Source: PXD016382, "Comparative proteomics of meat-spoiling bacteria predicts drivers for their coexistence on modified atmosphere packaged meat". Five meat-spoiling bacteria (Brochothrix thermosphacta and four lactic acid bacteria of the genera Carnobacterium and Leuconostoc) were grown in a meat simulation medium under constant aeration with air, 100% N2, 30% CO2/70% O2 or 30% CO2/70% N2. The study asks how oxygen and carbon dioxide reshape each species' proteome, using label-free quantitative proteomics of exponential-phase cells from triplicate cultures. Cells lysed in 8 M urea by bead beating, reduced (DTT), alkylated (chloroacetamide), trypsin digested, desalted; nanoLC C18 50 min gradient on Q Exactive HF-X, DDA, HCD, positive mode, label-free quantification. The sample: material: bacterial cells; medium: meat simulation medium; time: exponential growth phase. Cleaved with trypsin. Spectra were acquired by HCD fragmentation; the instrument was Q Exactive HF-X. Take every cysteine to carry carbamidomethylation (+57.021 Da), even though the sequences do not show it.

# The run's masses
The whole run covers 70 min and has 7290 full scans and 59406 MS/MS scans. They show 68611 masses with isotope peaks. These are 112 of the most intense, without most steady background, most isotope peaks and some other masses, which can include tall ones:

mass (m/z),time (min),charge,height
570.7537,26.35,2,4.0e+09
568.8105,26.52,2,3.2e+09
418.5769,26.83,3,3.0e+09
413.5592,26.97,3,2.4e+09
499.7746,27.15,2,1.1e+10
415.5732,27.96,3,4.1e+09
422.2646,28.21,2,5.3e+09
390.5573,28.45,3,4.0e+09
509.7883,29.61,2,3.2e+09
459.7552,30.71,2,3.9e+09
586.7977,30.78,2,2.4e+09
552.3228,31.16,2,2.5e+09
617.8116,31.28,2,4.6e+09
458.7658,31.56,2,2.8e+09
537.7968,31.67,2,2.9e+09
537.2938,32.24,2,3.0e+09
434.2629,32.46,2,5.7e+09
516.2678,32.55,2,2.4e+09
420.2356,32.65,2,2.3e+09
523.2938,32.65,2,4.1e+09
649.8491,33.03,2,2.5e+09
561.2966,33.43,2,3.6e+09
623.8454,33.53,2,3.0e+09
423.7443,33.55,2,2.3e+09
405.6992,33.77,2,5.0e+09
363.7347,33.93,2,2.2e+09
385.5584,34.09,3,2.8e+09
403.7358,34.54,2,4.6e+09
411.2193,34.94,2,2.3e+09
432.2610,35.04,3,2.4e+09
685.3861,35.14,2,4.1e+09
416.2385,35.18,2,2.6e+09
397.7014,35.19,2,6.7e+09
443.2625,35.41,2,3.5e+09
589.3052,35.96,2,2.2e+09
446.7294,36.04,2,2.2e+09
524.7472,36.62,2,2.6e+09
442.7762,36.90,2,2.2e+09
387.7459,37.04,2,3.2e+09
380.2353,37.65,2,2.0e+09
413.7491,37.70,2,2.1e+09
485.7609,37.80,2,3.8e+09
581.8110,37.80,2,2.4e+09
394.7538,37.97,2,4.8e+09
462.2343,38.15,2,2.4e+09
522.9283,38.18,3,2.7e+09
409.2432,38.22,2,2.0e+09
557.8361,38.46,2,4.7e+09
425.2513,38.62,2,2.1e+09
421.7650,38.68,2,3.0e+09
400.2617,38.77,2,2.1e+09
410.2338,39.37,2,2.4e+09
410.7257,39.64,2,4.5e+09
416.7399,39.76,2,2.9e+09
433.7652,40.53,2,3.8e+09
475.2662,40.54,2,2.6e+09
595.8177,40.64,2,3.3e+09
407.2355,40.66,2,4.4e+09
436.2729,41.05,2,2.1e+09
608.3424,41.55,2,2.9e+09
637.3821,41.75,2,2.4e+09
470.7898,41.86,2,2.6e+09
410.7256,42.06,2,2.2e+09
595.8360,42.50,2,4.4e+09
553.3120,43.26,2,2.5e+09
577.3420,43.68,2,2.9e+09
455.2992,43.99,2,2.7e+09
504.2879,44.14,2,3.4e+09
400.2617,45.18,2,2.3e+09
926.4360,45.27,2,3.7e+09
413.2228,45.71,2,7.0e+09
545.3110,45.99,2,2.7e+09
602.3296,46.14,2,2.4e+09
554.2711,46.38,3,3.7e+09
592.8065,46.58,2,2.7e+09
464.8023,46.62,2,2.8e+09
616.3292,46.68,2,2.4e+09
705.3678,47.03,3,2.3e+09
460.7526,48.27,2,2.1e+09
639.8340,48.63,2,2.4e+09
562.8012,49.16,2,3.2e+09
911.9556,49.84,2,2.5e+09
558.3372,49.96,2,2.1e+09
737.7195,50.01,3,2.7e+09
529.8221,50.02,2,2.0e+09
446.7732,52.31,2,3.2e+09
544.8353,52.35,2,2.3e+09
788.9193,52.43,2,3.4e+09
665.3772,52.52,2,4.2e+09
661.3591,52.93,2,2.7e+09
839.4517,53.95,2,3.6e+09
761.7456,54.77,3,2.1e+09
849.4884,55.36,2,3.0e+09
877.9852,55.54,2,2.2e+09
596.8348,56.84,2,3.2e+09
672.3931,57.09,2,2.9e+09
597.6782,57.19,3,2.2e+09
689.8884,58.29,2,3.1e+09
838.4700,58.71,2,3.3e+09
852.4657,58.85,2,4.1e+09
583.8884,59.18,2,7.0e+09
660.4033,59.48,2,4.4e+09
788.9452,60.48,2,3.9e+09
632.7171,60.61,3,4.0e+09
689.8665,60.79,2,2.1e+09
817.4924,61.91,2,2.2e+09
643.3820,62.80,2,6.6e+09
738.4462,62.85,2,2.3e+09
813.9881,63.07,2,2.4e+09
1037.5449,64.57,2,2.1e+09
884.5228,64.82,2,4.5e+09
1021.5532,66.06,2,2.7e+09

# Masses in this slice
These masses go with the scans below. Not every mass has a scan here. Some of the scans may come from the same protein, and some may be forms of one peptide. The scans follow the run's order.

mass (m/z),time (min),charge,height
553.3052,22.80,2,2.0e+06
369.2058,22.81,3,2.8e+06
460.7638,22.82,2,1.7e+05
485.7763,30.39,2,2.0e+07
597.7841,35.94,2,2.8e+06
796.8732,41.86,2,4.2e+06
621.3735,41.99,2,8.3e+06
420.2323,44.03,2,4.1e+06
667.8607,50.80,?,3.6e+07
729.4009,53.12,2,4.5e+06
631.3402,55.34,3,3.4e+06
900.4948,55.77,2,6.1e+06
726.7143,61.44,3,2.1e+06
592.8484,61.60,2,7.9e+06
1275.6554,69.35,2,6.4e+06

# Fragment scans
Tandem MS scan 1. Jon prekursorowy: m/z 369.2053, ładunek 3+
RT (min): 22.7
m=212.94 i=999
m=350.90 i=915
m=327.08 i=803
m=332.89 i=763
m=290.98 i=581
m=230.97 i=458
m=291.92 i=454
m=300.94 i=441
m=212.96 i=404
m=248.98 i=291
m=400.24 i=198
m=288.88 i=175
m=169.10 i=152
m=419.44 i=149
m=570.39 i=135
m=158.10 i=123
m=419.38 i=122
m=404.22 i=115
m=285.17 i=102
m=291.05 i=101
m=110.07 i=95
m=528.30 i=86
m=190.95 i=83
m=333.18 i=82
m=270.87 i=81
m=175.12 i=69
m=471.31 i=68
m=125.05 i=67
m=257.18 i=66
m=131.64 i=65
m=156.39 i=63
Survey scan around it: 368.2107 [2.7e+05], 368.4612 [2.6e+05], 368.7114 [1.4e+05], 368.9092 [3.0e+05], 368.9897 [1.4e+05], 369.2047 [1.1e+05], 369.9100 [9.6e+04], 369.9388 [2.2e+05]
Candidate peptides:
1. NALAAHQPQR | 85%
2. something unlisted | 15%
From: Exodeoxyribonuclease 7 large subunit (xseA, A0A291KHF5)
Annotation: 110.07 (imm. H), 158.10 (a2), 175.12 (y1), 285.17 (y2-H2O), 333.18 (y5++), 400.24 (y3), 404.22 (y7++), 528.30 (y4)

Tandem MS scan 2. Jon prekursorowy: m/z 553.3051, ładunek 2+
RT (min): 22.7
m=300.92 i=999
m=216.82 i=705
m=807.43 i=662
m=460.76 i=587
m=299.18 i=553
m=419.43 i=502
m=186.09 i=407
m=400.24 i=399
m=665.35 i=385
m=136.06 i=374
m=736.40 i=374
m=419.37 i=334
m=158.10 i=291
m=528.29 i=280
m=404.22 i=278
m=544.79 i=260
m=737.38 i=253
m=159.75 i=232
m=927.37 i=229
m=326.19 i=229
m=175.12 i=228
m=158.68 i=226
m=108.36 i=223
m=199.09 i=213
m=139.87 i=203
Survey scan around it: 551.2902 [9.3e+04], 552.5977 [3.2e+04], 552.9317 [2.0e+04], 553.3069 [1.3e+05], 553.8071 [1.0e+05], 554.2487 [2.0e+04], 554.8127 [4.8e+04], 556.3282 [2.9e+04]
The same neutral mass as scan 1, at another charge and at about the same time. Shared peaks include scan 1's y1, y3, y4 and y7++.
Candidate peptides:
1. NALAAHQPQR | 95%
From: Exodeoxyribonuclease 7 large subunit (xseA, A0A291KHF5)
Annotation: 158.10 (a2), 175.12 (y1), 186.09 (b2), 299.18 (b3), 400.24 (y3), 404.22 (y7++), 460.76 (y8++), 528.29 (y4), 544.79 (prec-NH3++), 665.35 (y5), 736.40 (y6), 807.43 (y7)

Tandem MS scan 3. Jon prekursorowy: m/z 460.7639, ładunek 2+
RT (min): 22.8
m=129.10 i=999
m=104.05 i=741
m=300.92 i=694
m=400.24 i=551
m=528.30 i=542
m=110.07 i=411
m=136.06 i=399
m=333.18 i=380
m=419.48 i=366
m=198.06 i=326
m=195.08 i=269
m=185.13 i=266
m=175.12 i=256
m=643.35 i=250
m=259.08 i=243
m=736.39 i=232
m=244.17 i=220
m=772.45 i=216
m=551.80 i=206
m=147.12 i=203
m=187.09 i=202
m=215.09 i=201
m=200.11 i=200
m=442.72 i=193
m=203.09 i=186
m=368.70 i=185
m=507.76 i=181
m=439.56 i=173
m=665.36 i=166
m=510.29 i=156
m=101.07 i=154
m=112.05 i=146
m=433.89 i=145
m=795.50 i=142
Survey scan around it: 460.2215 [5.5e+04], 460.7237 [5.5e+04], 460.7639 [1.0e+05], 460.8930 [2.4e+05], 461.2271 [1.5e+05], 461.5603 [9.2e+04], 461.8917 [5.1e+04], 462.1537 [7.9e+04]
Against scan 1, the neutral mass is about 185.08 Da lighter. The two peak together, so the shorter may have broken off the longer in the ion source. Recurring here: that scan's y1, y3, y4 and y5++.
Candidate peptides:
1. LAAHQPQR | 99%
From: Exodeoxyribonuclease 7 large subunit (xseA, A0A291KHF5)
Annotation: 101.07 (imm. Q), 110.07 (imm. H), 175.12 (y1), 185.13 (b2), 333.18 (y5++), 368.70 (y6++), 400.24 (y3), 510.29 (y4-H2O), 528.30 (y4), 665.36 (y5), 736.39 (y6)

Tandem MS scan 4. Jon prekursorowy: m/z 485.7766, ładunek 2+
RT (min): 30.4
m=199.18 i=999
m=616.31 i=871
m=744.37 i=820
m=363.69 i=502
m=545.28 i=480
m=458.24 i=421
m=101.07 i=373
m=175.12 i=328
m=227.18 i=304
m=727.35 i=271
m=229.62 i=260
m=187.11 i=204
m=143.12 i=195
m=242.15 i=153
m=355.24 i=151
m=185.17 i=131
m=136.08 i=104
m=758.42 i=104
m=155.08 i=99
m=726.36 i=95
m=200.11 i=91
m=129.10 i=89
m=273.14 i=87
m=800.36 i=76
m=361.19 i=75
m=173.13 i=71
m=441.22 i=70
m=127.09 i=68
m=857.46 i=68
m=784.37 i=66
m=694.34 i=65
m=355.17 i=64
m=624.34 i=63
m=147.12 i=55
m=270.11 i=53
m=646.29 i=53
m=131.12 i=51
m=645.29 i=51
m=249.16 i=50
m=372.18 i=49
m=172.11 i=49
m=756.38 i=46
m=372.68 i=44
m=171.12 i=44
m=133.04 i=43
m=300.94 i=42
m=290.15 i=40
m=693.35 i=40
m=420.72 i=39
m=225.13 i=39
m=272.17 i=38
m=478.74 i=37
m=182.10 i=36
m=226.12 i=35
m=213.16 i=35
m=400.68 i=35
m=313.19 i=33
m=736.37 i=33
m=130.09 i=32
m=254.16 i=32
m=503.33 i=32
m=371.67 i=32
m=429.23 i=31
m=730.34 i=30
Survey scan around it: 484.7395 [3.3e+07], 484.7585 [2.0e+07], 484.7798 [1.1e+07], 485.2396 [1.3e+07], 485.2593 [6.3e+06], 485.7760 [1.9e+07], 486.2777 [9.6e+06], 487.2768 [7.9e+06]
Candidate peptides:
1. LLQASPADR | 99%
From: Exodeoxyribonuclease 7 large subunit (xseA, A0A291KHF5)
Annotation: 101.07 (imm. Q), 172.11 (int. QA-CO), 175.12 (y1), 199.18 (a2), 200.11 (int. QA), 227.18 (b2), 229.62 (y4++), 242.15 (int. LQ), 273.14 (y5++), 290.15 (y2), 313.19 (int. LQA), 355.24 (b3), 361.19 (y3), 363.69 (y7-H2O++), 420.72 (y8-NH3++), 429.23 (y8++), 441.22 (y4-NH3), 458.24 (y4), 545.28 (y5), 616.31 (y6), 726.36 (y7-H2O), 727.35 (y7-NH3), 744.37 (y7), 857.46 (y8)

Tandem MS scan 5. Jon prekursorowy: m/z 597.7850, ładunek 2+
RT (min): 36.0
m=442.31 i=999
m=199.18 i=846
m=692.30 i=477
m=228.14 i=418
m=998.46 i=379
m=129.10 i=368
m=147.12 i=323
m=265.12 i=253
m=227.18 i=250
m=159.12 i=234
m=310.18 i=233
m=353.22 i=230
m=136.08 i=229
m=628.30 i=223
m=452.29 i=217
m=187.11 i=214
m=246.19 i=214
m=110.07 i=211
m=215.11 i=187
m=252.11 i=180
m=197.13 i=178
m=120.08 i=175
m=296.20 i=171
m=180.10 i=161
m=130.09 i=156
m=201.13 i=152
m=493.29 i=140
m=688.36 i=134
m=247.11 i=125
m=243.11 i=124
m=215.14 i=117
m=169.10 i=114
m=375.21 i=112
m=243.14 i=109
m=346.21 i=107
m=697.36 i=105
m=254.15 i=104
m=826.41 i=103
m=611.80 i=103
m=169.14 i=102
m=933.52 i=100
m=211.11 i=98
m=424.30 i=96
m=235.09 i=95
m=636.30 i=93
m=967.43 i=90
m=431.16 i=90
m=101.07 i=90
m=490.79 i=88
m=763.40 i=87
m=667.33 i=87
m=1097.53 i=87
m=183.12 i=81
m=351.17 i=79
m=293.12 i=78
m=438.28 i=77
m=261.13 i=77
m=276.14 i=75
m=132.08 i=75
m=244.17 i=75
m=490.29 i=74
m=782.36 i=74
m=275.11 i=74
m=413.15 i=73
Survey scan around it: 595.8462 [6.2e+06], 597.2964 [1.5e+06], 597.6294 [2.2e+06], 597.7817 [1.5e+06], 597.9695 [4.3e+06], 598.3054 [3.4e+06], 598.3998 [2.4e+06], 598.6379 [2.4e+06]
Candidate peptides:
1. INFQPEDGM[+15.9949]K | 98%
From: Exodeoxyribonuclease 7 large subunit (xseA, A0A291KHF5)
Annotation: 101.07 (imm. Q), 120.08 (imm. F), 129.10 (y1-H2O), 130.09 (y1-NH3), 147.12 (y1), 211.11 (b2-NH3), 228.14 (b2), 351.17 (y3), 375.21 (b3), 628.30 (y6-CH4SO), 692.30 (y6), 967.43 (y8)
Further peaks fit a co-eluting peptide: IIEYSSVGDESGDKYK, charge 3, m/z 597.30; its peaks: 227.18 (b2), 310.18 (y2), 438.28 (y3), 697.36 (y6), 826.41 (y7), 998.46 (y9), 1097.53 (y10)

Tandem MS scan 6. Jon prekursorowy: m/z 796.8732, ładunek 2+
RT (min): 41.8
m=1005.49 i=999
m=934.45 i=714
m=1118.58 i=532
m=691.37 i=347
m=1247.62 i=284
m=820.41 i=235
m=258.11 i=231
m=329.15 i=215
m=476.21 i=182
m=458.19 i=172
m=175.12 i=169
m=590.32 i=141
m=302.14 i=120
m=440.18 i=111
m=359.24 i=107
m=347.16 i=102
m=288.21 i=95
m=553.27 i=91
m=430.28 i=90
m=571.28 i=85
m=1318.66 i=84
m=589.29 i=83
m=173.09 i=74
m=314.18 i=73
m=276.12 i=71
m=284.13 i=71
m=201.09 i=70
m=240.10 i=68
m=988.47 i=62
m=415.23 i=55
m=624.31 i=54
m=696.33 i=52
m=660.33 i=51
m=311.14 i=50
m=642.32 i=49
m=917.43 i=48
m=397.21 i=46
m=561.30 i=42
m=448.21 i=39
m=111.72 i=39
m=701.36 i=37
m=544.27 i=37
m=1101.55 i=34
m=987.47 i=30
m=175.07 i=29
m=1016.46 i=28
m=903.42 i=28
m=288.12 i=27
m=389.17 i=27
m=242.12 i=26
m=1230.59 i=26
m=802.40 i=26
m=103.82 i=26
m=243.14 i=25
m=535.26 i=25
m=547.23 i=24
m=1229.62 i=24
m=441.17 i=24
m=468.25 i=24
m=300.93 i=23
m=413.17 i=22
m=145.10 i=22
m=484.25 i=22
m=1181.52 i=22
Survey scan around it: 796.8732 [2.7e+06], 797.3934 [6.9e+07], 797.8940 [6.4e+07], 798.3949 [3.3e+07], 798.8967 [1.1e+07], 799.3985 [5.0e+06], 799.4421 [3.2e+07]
Candidate peptides:
1. NSPLNCSLCTVGDR | 65%
2. something unlisted | 35%
From: Alcohol acetyltransferase (CNY62_03510, A0A1D2K1Z8), if the peptide is right
Annotation: 175.12 (y1), 696.33 (y12++), 802.40 (y7-H2O), 820.41 (y7), 1181.52 (y10)
Further peaks fit a co-eluting peptide: SSTAELANETCAAIR, charge 2, m/z 797.39; its peaks: 175.07 (b2), 276.12 (b3), 288.21 (y2), 347.16 (b4), 359.24 (y3), 430.28 (y4), 476.21 (b5), 589.29 (b6), 590.32 (y5), 660.33 (b7), 691.37 (y6), 903.42 (b9), 934.45 (y8), 1005.49 (y9), 1118.58 (y10), 1247.62 (y11), 1318.66 (y12)

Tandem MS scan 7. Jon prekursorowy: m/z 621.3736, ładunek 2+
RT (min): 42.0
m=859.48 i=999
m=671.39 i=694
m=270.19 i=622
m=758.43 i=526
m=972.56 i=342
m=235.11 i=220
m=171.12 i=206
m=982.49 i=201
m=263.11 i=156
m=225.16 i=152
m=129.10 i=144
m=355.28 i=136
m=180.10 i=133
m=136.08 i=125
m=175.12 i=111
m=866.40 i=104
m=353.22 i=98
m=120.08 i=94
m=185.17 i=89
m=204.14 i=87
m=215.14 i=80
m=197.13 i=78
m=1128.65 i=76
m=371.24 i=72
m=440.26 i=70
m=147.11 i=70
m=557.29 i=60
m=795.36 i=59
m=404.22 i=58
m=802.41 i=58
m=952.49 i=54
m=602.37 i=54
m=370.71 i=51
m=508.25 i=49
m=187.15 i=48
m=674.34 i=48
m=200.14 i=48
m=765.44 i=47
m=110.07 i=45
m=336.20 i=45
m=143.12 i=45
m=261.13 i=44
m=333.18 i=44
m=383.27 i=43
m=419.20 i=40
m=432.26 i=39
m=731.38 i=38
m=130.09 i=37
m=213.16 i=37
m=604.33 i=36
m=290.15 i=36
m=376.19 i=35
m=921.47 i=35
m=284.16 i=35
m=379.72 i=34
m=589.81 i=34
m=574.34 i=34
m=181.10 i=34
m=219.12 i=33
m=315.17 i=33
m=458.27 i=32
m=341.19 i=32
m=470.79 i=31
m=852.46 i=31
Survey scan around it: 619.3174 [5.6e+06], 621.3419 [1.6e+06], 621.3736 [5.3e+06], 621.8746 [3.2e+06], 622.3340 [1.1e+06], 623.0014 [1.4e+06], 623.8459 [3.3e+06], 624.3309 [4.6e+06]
Candidate peptides:
1. IGVITSPTGAAVR | 99%
From: Exodeoxyribonuclease 7 large subunit (xseA, A0A291KHF5)
Annotation: 143.12 (a2), 171.12 (b2), 175.12 (y1), 185.17 (int. VI-CO), 187.15 (int. IT-CO), 197.13 (int. IT-H2O), 213.16 (int. VI), 215.14 (int. IT), 270.19 (b3), 336.20 (y7++), 355.28 (a4), 370.71 (y8-H2O++), 371.24 (int. GVIT), 379.72 (y8++), 383.27 (b4), 574.34 (y6), 671.39 (y7), 758.43 (y8), 859.48 (y9), 972.56 (y10), 1128.65 (y12)

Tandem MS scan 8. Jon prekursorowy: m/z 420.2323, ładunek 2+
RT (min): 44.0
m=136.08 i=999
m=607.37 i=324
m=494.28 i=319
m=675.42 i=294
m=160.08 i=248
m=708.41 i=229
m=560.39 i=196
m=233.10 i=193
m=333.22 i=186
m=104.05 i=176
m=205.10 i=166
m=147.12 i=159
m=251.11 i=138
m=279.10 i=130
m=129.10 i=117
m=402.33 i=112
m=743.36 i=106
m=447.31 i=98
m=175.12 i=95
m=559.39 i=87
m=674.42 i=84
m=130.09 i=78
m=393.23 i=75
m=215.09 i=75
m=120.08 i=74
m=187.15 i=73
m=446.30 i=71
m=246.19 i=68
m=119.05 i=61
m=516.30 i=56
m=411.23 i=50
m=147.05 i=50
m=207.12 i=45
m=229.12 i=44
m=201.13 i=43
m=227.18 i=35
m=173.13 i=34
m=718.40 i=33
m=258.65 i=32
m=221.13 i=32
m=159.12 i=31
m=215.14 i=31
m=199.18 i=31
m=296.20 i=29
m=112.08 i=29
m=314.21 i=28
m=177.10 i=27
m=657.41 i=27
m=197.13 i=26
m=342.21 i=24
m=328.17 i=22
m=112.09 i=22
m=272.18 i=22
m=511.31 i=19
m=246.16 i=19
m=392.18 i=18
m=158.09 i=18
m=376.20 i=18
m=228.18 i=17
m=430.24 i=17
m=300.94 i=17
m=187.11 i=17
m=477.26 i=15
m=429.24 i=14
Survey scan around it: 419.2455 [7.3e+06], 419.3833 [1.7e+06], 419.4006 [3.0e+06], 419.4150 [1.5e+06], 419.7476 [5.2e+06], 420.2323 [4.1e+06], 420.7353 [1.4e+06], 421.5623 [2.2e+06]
Candidate peptides:
1. MTITFAR | 99%
From: Alcohol acetyltransferase (CNY62_03510, A0A1D2K1Z8)
Annotation: 104.05 (imm. M), 112.09 (imm. R-NH3), 120.08 (imm. F), 158.09 (y1-NH3), 175.12 (y1), 205.10 (a2), 215.09 (b2-H2O), 233.10 (b2), 246.16 (y2), 328.17 (b3-H2O), 376.20 (y3-NH3), 393.23 (y3), 411.23 (prec-H2O++), 494.28 (y4), 607.37 (y5), 708.41 (y6)
Further peaks fit a co-eluting peptide: YDLISVK, charge 2, m/z 419.25; its peaks: 147.12 (y1), 246.19 (y2), 279.10 (b2), 333.22 (y3), 392.18 (b3), 446.30 (y4), 559.39 (y5), 674.42 (y6)

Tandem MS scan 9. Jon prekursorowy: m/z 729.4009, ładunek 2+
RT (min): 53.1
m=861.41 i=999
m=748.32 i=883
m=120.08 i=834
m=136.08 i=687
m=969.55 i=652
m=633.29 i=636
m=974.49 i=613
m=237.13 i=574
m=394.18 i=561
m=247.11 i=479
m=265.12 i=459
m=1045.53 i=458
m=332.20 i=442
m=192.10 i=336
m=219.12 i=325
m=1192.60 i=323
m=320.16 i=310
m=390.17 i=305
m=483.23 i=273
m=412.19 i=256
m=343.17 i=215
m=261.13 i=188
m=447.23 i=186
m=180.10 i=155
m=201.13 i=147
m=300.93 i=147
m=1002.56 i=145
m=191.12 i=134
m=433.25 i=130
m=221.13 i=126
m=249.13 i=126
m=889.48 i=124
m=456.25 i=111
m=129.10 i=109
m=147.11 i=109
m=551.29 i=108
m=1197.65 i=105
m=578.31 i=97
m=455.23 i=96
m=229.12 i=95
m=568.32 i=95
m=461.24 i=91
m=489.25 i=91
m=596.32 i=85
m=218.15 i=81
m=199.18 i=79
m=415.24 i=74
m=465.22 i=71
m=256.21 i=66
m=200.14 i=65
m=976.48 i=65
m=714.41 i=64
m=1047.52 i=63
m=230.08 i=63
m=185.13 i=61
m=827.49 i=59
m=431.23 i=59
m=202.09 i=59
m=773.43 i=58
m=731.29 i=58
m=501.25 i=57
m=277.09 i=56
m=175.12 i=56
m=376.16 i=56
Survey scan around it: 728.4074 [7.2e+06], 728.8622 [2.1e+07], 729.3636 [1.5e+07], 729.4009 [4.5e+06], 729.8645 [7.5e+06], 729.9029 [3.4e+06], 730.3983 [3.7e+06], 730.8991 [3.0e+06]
Candidate peptides: unassigned

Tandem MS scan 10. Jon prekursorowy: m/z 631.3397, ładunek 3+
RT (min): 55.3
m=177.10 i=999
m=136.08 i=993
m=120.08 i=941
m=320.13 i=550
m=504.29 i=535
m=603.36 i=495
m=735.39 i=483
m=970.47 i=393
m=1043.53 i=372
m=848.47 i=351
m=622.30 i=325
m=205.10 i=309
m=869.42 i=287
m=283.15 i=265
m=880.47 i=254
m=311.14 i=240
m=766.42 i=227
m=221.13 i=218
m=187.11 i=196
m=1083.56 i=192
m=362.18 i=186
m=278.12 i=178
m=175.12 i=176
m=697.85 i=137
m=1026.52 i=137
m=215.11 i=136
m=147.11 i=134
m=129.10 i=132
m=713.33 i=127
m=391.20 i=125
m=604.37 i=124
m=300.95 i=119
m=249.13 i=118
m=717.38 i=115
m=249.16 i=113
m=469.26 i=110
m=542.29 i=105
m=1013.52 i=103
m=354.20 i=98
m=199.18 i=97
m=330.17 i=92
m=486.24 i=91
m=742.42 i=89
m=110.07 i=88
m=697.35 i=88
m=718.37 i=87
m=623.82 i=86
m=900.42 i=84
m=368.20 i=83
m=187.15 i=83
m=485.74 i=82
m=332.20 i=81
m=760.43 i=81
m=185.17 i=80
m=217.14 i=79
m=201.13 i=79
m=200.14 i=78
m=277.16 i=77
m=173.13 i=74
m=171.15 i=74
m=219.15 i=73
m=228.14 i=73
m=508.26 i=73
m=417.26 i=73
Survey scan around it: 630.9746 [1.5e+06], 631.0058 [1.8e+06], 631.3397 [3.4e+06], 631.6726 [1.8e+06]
Candidate peptides:
1. EHLQNLIYNYVSLER via the M+1 peak | 98%
From: Alcohol acetyltransferase (CNY62_03510, A0A1D2K1Z8)
Annotation: 110.07 (imm. H), 136.08 (imm. Y), 175.12 (y1), 330.17 (int. SLE), 368.20 (b6++), 391.20 (int. IYN), 417.26 (y3), 504.29 (y4), 508.26 (b4), 603.36 (y5), 622.30 (b5), 717.38 (b6-H2O), 735.39 (b6), 766.42 (y6), 848.47 (b7), 880.47 (y7), 1043.53 (y8)

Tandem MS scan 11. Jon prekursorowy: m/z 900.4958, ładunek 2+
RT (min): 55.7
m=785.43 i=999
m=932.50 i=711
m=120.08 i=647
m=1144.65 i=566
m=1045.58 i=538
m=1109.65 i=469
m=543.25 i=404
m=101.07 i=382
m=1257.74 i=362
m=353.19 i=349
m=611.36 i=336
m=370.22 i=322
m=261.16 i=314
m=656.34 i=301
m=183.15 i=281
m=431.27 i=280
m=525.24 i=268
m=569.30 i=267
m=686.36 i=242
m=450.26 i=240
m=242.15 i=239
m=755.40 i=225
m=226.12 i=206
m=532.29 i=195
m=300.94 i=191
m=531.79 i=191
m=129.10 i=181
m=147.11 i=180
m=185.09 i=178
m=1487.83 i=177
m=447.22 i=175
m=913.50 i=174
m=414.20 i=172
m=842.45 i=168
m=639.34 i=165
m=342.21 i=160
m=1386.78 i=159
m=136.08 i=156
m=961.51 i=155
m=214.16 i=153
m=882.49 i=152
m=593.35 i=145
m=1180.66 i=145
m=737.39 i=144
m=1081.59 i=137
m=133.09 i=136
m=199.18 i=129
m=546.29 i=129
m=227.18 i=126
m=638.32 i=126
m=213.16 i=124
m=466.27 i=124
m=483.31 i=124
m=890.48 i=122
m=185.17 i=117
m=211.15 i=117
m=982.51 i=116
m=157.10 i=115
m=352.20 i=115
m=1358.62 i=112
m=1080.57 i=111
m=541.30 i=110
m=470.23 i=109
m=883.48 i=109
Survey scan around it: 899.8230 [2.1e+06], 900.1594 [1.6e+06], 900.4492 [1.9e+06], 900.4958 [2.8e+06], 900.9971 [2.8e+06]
Candidate peptides:
1. SPQTEIVLFPAAVQGDK | 99%
From: Exodeoxyribonuclease 7 large subunit (xseA, A0A291KHF5)
Annotation: 101.07 (imm. Q), 120.08 (imm. F), 129.10 (y1-H2O), 147.11 (y1), 157.10 (a2), 185.09 (b2), 185.17 (int. IV-CO), 213.16 (int. IV), 226.12 (int. PQ), 242.15 (int. AAV), 342.21 (int. EIV), 370.22 (int. AAVQ), 414.20 (b4), 447.22 (y4), 525.24 (b5-H2O), 543.25 (b5), 546.29 (y5), 569.30 (int. PQTEI), 638.32 (b6-H2O), 656.34 (b6), 737.39 (b7-H2O), 755.40 (b7), 785.43 (y8), 932.50 (y9), 1045.58 (y10), 1144.65 (y11), 1257.74 (y12), 1386.78 (y13), 1487.83 (y14)

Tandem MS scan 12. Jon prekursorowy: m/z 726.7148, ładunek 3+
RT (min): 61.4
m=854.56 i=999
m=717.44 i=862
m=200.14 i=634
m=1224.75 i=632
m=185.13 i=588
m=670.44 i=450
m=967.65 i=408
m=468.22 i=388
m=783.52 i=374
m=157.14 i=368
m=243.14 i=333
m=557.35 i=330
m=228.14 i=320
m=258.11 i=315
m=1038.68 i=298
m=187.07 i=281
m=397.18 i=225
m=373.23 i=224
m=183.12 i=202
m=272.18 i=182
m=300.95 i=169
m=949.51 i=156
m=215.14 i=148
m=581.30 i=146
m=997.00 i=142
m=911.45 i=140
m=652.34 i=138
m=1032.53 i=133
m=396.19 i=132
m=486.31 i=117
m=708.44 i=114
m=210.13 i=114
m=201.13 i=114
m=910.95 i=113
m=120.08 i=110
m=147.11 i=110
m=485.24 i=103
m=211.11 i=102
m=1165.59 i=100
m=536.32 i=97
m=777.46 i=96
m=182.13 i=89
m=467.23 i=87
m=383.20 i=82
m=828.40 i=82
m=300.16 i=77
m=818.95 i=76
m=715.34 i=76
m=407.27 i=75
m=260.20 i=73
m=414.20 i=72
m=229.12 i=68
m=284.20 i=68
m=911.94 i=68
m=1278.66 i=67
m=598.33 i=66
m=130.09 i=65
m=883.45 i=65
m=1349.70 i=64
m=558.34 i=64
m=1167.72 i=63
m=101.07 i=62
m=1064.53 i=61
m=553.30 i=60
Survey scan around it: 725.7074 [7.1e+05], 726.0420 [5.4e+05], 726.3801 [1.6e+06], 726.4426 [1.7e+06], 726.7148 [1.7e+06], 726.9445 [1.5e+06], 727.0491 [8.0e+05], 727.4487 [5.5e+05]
Candidate peptides:
1. IAVEMFHALTDGN[+0.9840]GAIEFLK via the M+1 peak | 80%
2. something unlisted | 20%
From: Alcohol acetyltransferase (CNY62_03510, A0A1D2K1Z8), if the peptide is right
Annotation: 120.08 (imm. F), 130.09 (y1-NH3), 147.11 (y1), 157.14 (a2), 185.13 (b2), 260.20 (y2), 284.20 (b3), 407.27 (y3), 536.32 (y4), 777.46 (y7), 949.51 (y9), 997.00 (y18++), 1032.53 (y19++), 1064.53 (y10), 1165.59 (y11), 1278.66 (y12), 1349.70 (y13)

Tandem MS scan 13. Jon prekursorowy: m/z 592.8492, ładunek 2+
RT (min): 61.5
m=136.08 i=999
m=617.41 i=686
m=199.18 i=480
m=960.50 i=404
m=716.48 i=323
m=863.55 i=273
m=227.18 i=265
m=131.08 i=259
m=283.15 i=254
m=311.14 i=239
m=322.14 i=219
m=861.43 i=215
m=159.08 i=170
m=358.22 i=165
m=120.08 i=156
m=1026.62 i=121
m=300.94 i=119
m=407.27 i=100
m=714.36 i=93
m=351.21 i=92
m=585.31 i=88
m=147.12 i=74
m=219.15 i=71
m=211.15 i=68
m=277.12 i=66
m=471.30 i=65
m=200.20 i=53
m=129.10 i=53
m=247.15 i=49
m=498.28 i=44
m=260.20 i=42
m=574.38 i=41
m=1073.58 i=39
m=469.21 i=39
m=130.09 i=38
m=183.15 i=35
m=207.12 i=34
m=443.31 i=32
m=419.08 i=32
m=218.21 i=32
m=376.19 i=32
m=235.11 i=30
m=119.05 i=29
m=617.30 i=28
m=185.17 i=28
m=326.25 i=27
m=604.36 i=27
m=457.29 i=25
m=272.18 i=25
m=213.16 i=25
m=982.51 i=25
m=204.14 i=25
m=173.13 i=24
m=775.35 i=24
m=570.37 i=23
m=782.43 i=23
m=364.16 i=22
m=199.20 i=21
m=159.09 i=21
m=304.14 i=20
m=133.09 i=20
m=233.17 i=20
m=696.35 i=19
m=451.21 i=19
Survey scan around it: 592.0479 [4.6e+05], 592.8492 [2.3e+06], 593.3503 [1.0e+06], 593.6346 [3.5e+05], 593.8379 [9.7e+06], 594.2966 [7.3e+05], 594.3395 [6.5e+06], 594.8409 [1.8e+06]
Candidate peptides:
1. SAYFVPLFLK | 99%
From: Alcohol acetyltransferase (CNY62_03510, A0A1D2K1Z8)
Annotation: 120.08 (imm. F), 129.10 (y1-H2O), 130.09 (y1-NH3), 131.08 (a2), 136.08 (imm. Y), 147.12 (y1), 159.08 (b2), 183.15 (int. PL-CO), 207.12 (int. AY-CO), 211.15 (int. PL), 219.15 (int. FV-CO), 235.11 (int. AY), 247.15 (int. FV), 260.20 (y2), 283.15 (int. YF-CO), 304.14 (b3-H2O), 311.14 (int. YF), 322.14 (b3), 358.22 (int. PLF), 407.27 (y3), 451.21 (b4-H2O), 457.29 (int. FVPL), 469.21 (b4), 471.30 (int. PLFL), 617.41 (y5), 716.48 (y6), 863.55 (y7), 1026.62 (y8)
Further peaks fit a co-eluting peptide: IIVFESFFGK, charge 2, m/z 593.84; its peaks: 204.14 (y2), 227.18 (b2), 326.25 (b3), 351.21 (y3), 498.28 (y4), 585.31 (y5), 714.36 (y6), 861.43 (y7), 960.50 (y8), 1073.58 (y9)

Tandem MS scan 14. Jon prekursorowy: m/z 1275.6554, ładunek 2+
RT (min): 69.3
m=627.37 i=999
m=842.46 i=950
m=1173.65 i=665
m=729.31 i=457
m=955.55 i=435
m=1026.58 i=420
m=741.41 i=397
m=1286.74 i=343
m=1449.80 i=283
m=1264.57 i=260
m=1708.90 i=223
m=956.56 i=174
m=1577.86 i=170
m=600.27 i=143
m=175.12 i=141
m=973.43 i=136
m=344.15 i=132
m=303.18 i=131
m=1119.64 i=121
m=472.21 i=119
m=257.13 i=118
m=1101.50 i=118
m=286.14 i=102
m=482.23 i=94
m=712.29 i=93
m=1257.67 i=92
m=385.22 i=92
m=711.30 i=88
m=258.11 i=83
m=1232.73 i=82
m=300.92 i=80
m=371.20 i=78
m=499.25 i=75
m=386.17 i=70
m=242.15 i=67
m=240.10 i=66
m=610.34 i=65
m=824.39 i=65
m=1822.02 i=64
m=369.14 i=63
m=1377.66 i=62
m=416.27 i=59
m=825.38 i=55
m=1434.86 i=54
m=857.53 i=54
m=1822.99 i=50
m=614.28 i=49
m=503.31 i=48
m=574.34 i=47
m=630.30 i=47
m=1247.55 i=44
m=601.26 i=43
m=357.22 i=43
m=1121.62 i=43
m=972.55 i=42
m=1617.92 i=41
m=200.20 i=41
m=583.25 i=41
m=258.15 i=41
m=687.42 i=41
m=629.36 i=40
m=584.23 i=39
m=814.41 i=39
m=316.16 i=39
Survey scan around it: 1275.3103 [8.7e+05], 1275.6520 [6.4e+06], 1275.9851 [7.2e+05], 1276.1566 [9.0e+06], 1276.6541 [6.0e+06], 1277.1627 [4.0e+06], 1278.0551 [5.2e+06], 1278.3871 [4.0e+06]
Candidate peptides:
1. DDIQQEIMQYIFAITNPNLQR | 99%
From: 3'-5' exoribonuclease YhaM (yhaM, A0A1D2JT56)
Annotation: 175.12 (y1), 240.10 (int. QE-H2O), 242.15 (int. IQ), 257.13 (int. QQ), 258.11 (int. QE), 303.18 (y2), 316.16 (a3), 344.15 (b3), 371.20 (int. QEI), 386.17 (int. QQE), 416.27 (y3), 472.21 (b4), 583.25 (b5-NH3), 600.27 (b5), 610.34 (y5-NH3), 627.37 (y5), 711.30 (b6-H2O), 712.29 (b6-NH3), 729.31 (b6), 741.41 (y6), 824.39 (b7-H2O), 842.46 (y7), 955.55 (y8), 1026.58 (y9), 1101.50 (b9), 1173.65 (y10), 1247.55 (b10-NH3), 1264.57 (b10), 1286.74 (y11), 1377.66 (b11), 1449.80 (y12), 1577.86 (y13), 1708.90 (y14)

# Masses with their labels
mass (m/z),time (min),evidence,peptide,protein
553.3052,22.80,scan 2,NALAAHQPQR,xseA
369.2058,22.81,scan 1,NALAAHQPQR,xseA
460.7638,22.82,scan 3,LAAHQPQR,xseA
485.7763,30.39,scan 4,LLQASPADR,xseA
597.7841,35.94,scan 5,INFQPEDGM[+15.9949]K,xseA
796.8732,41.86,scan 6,NSPLNCSLCTVGDR (uncertain),"Alcohol acetyltransferase (A0A1D2K1Z8), if the peptide is right"
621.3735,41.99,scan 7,IGVITSPTGAAVR,xseA
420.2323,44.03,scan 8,MTITFAR,Alcohol acetyltransferase (A0A1D2K1Z8)
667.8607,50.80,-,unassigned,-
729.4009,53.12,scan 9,unassigned,-
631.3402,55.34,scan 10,EHLQNLIYNYVSLER via the M+1 peak,Alcohol acetyltransferase (A0A1D2K1Z8)
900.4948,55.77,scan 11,SPQTEIVLFPAAVQGDK,xseA
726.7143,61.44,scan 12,IAVEMFHALTDGN[+0.9840]GAIEFLK via the M+1 peak (uncertain),"Alcohol acetyltransferase (A0A1D2K1Z8), if the peptide is right"
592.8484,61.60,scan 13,SAYFVPLFLK,Alcohol acetyltransferase (A0A1D2K1Z8)
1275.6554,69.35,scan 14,DDIQQEIMQYIFAITNPNLQR,yhaM

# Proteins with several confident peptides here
- Scans 1, 2, 3, 4, 5, 7 and 11: 6 peptides of Exodeoxyribonuclease 7 large subunit (xseA, A0A291KHF5). These scans cover residues 73-82, 145-157, 167-183, 305-314 and 352-360 of its 455 residues.
- Scans 8, 10 and 13: 3 peptides of Alcohol acetyltransferase (CNY62_03510, A0A1D2K1Z8). These scans cover residues 295-309, 312-321 and 383-389 of its 424 residues. Scans 6 and 12 may belong here too.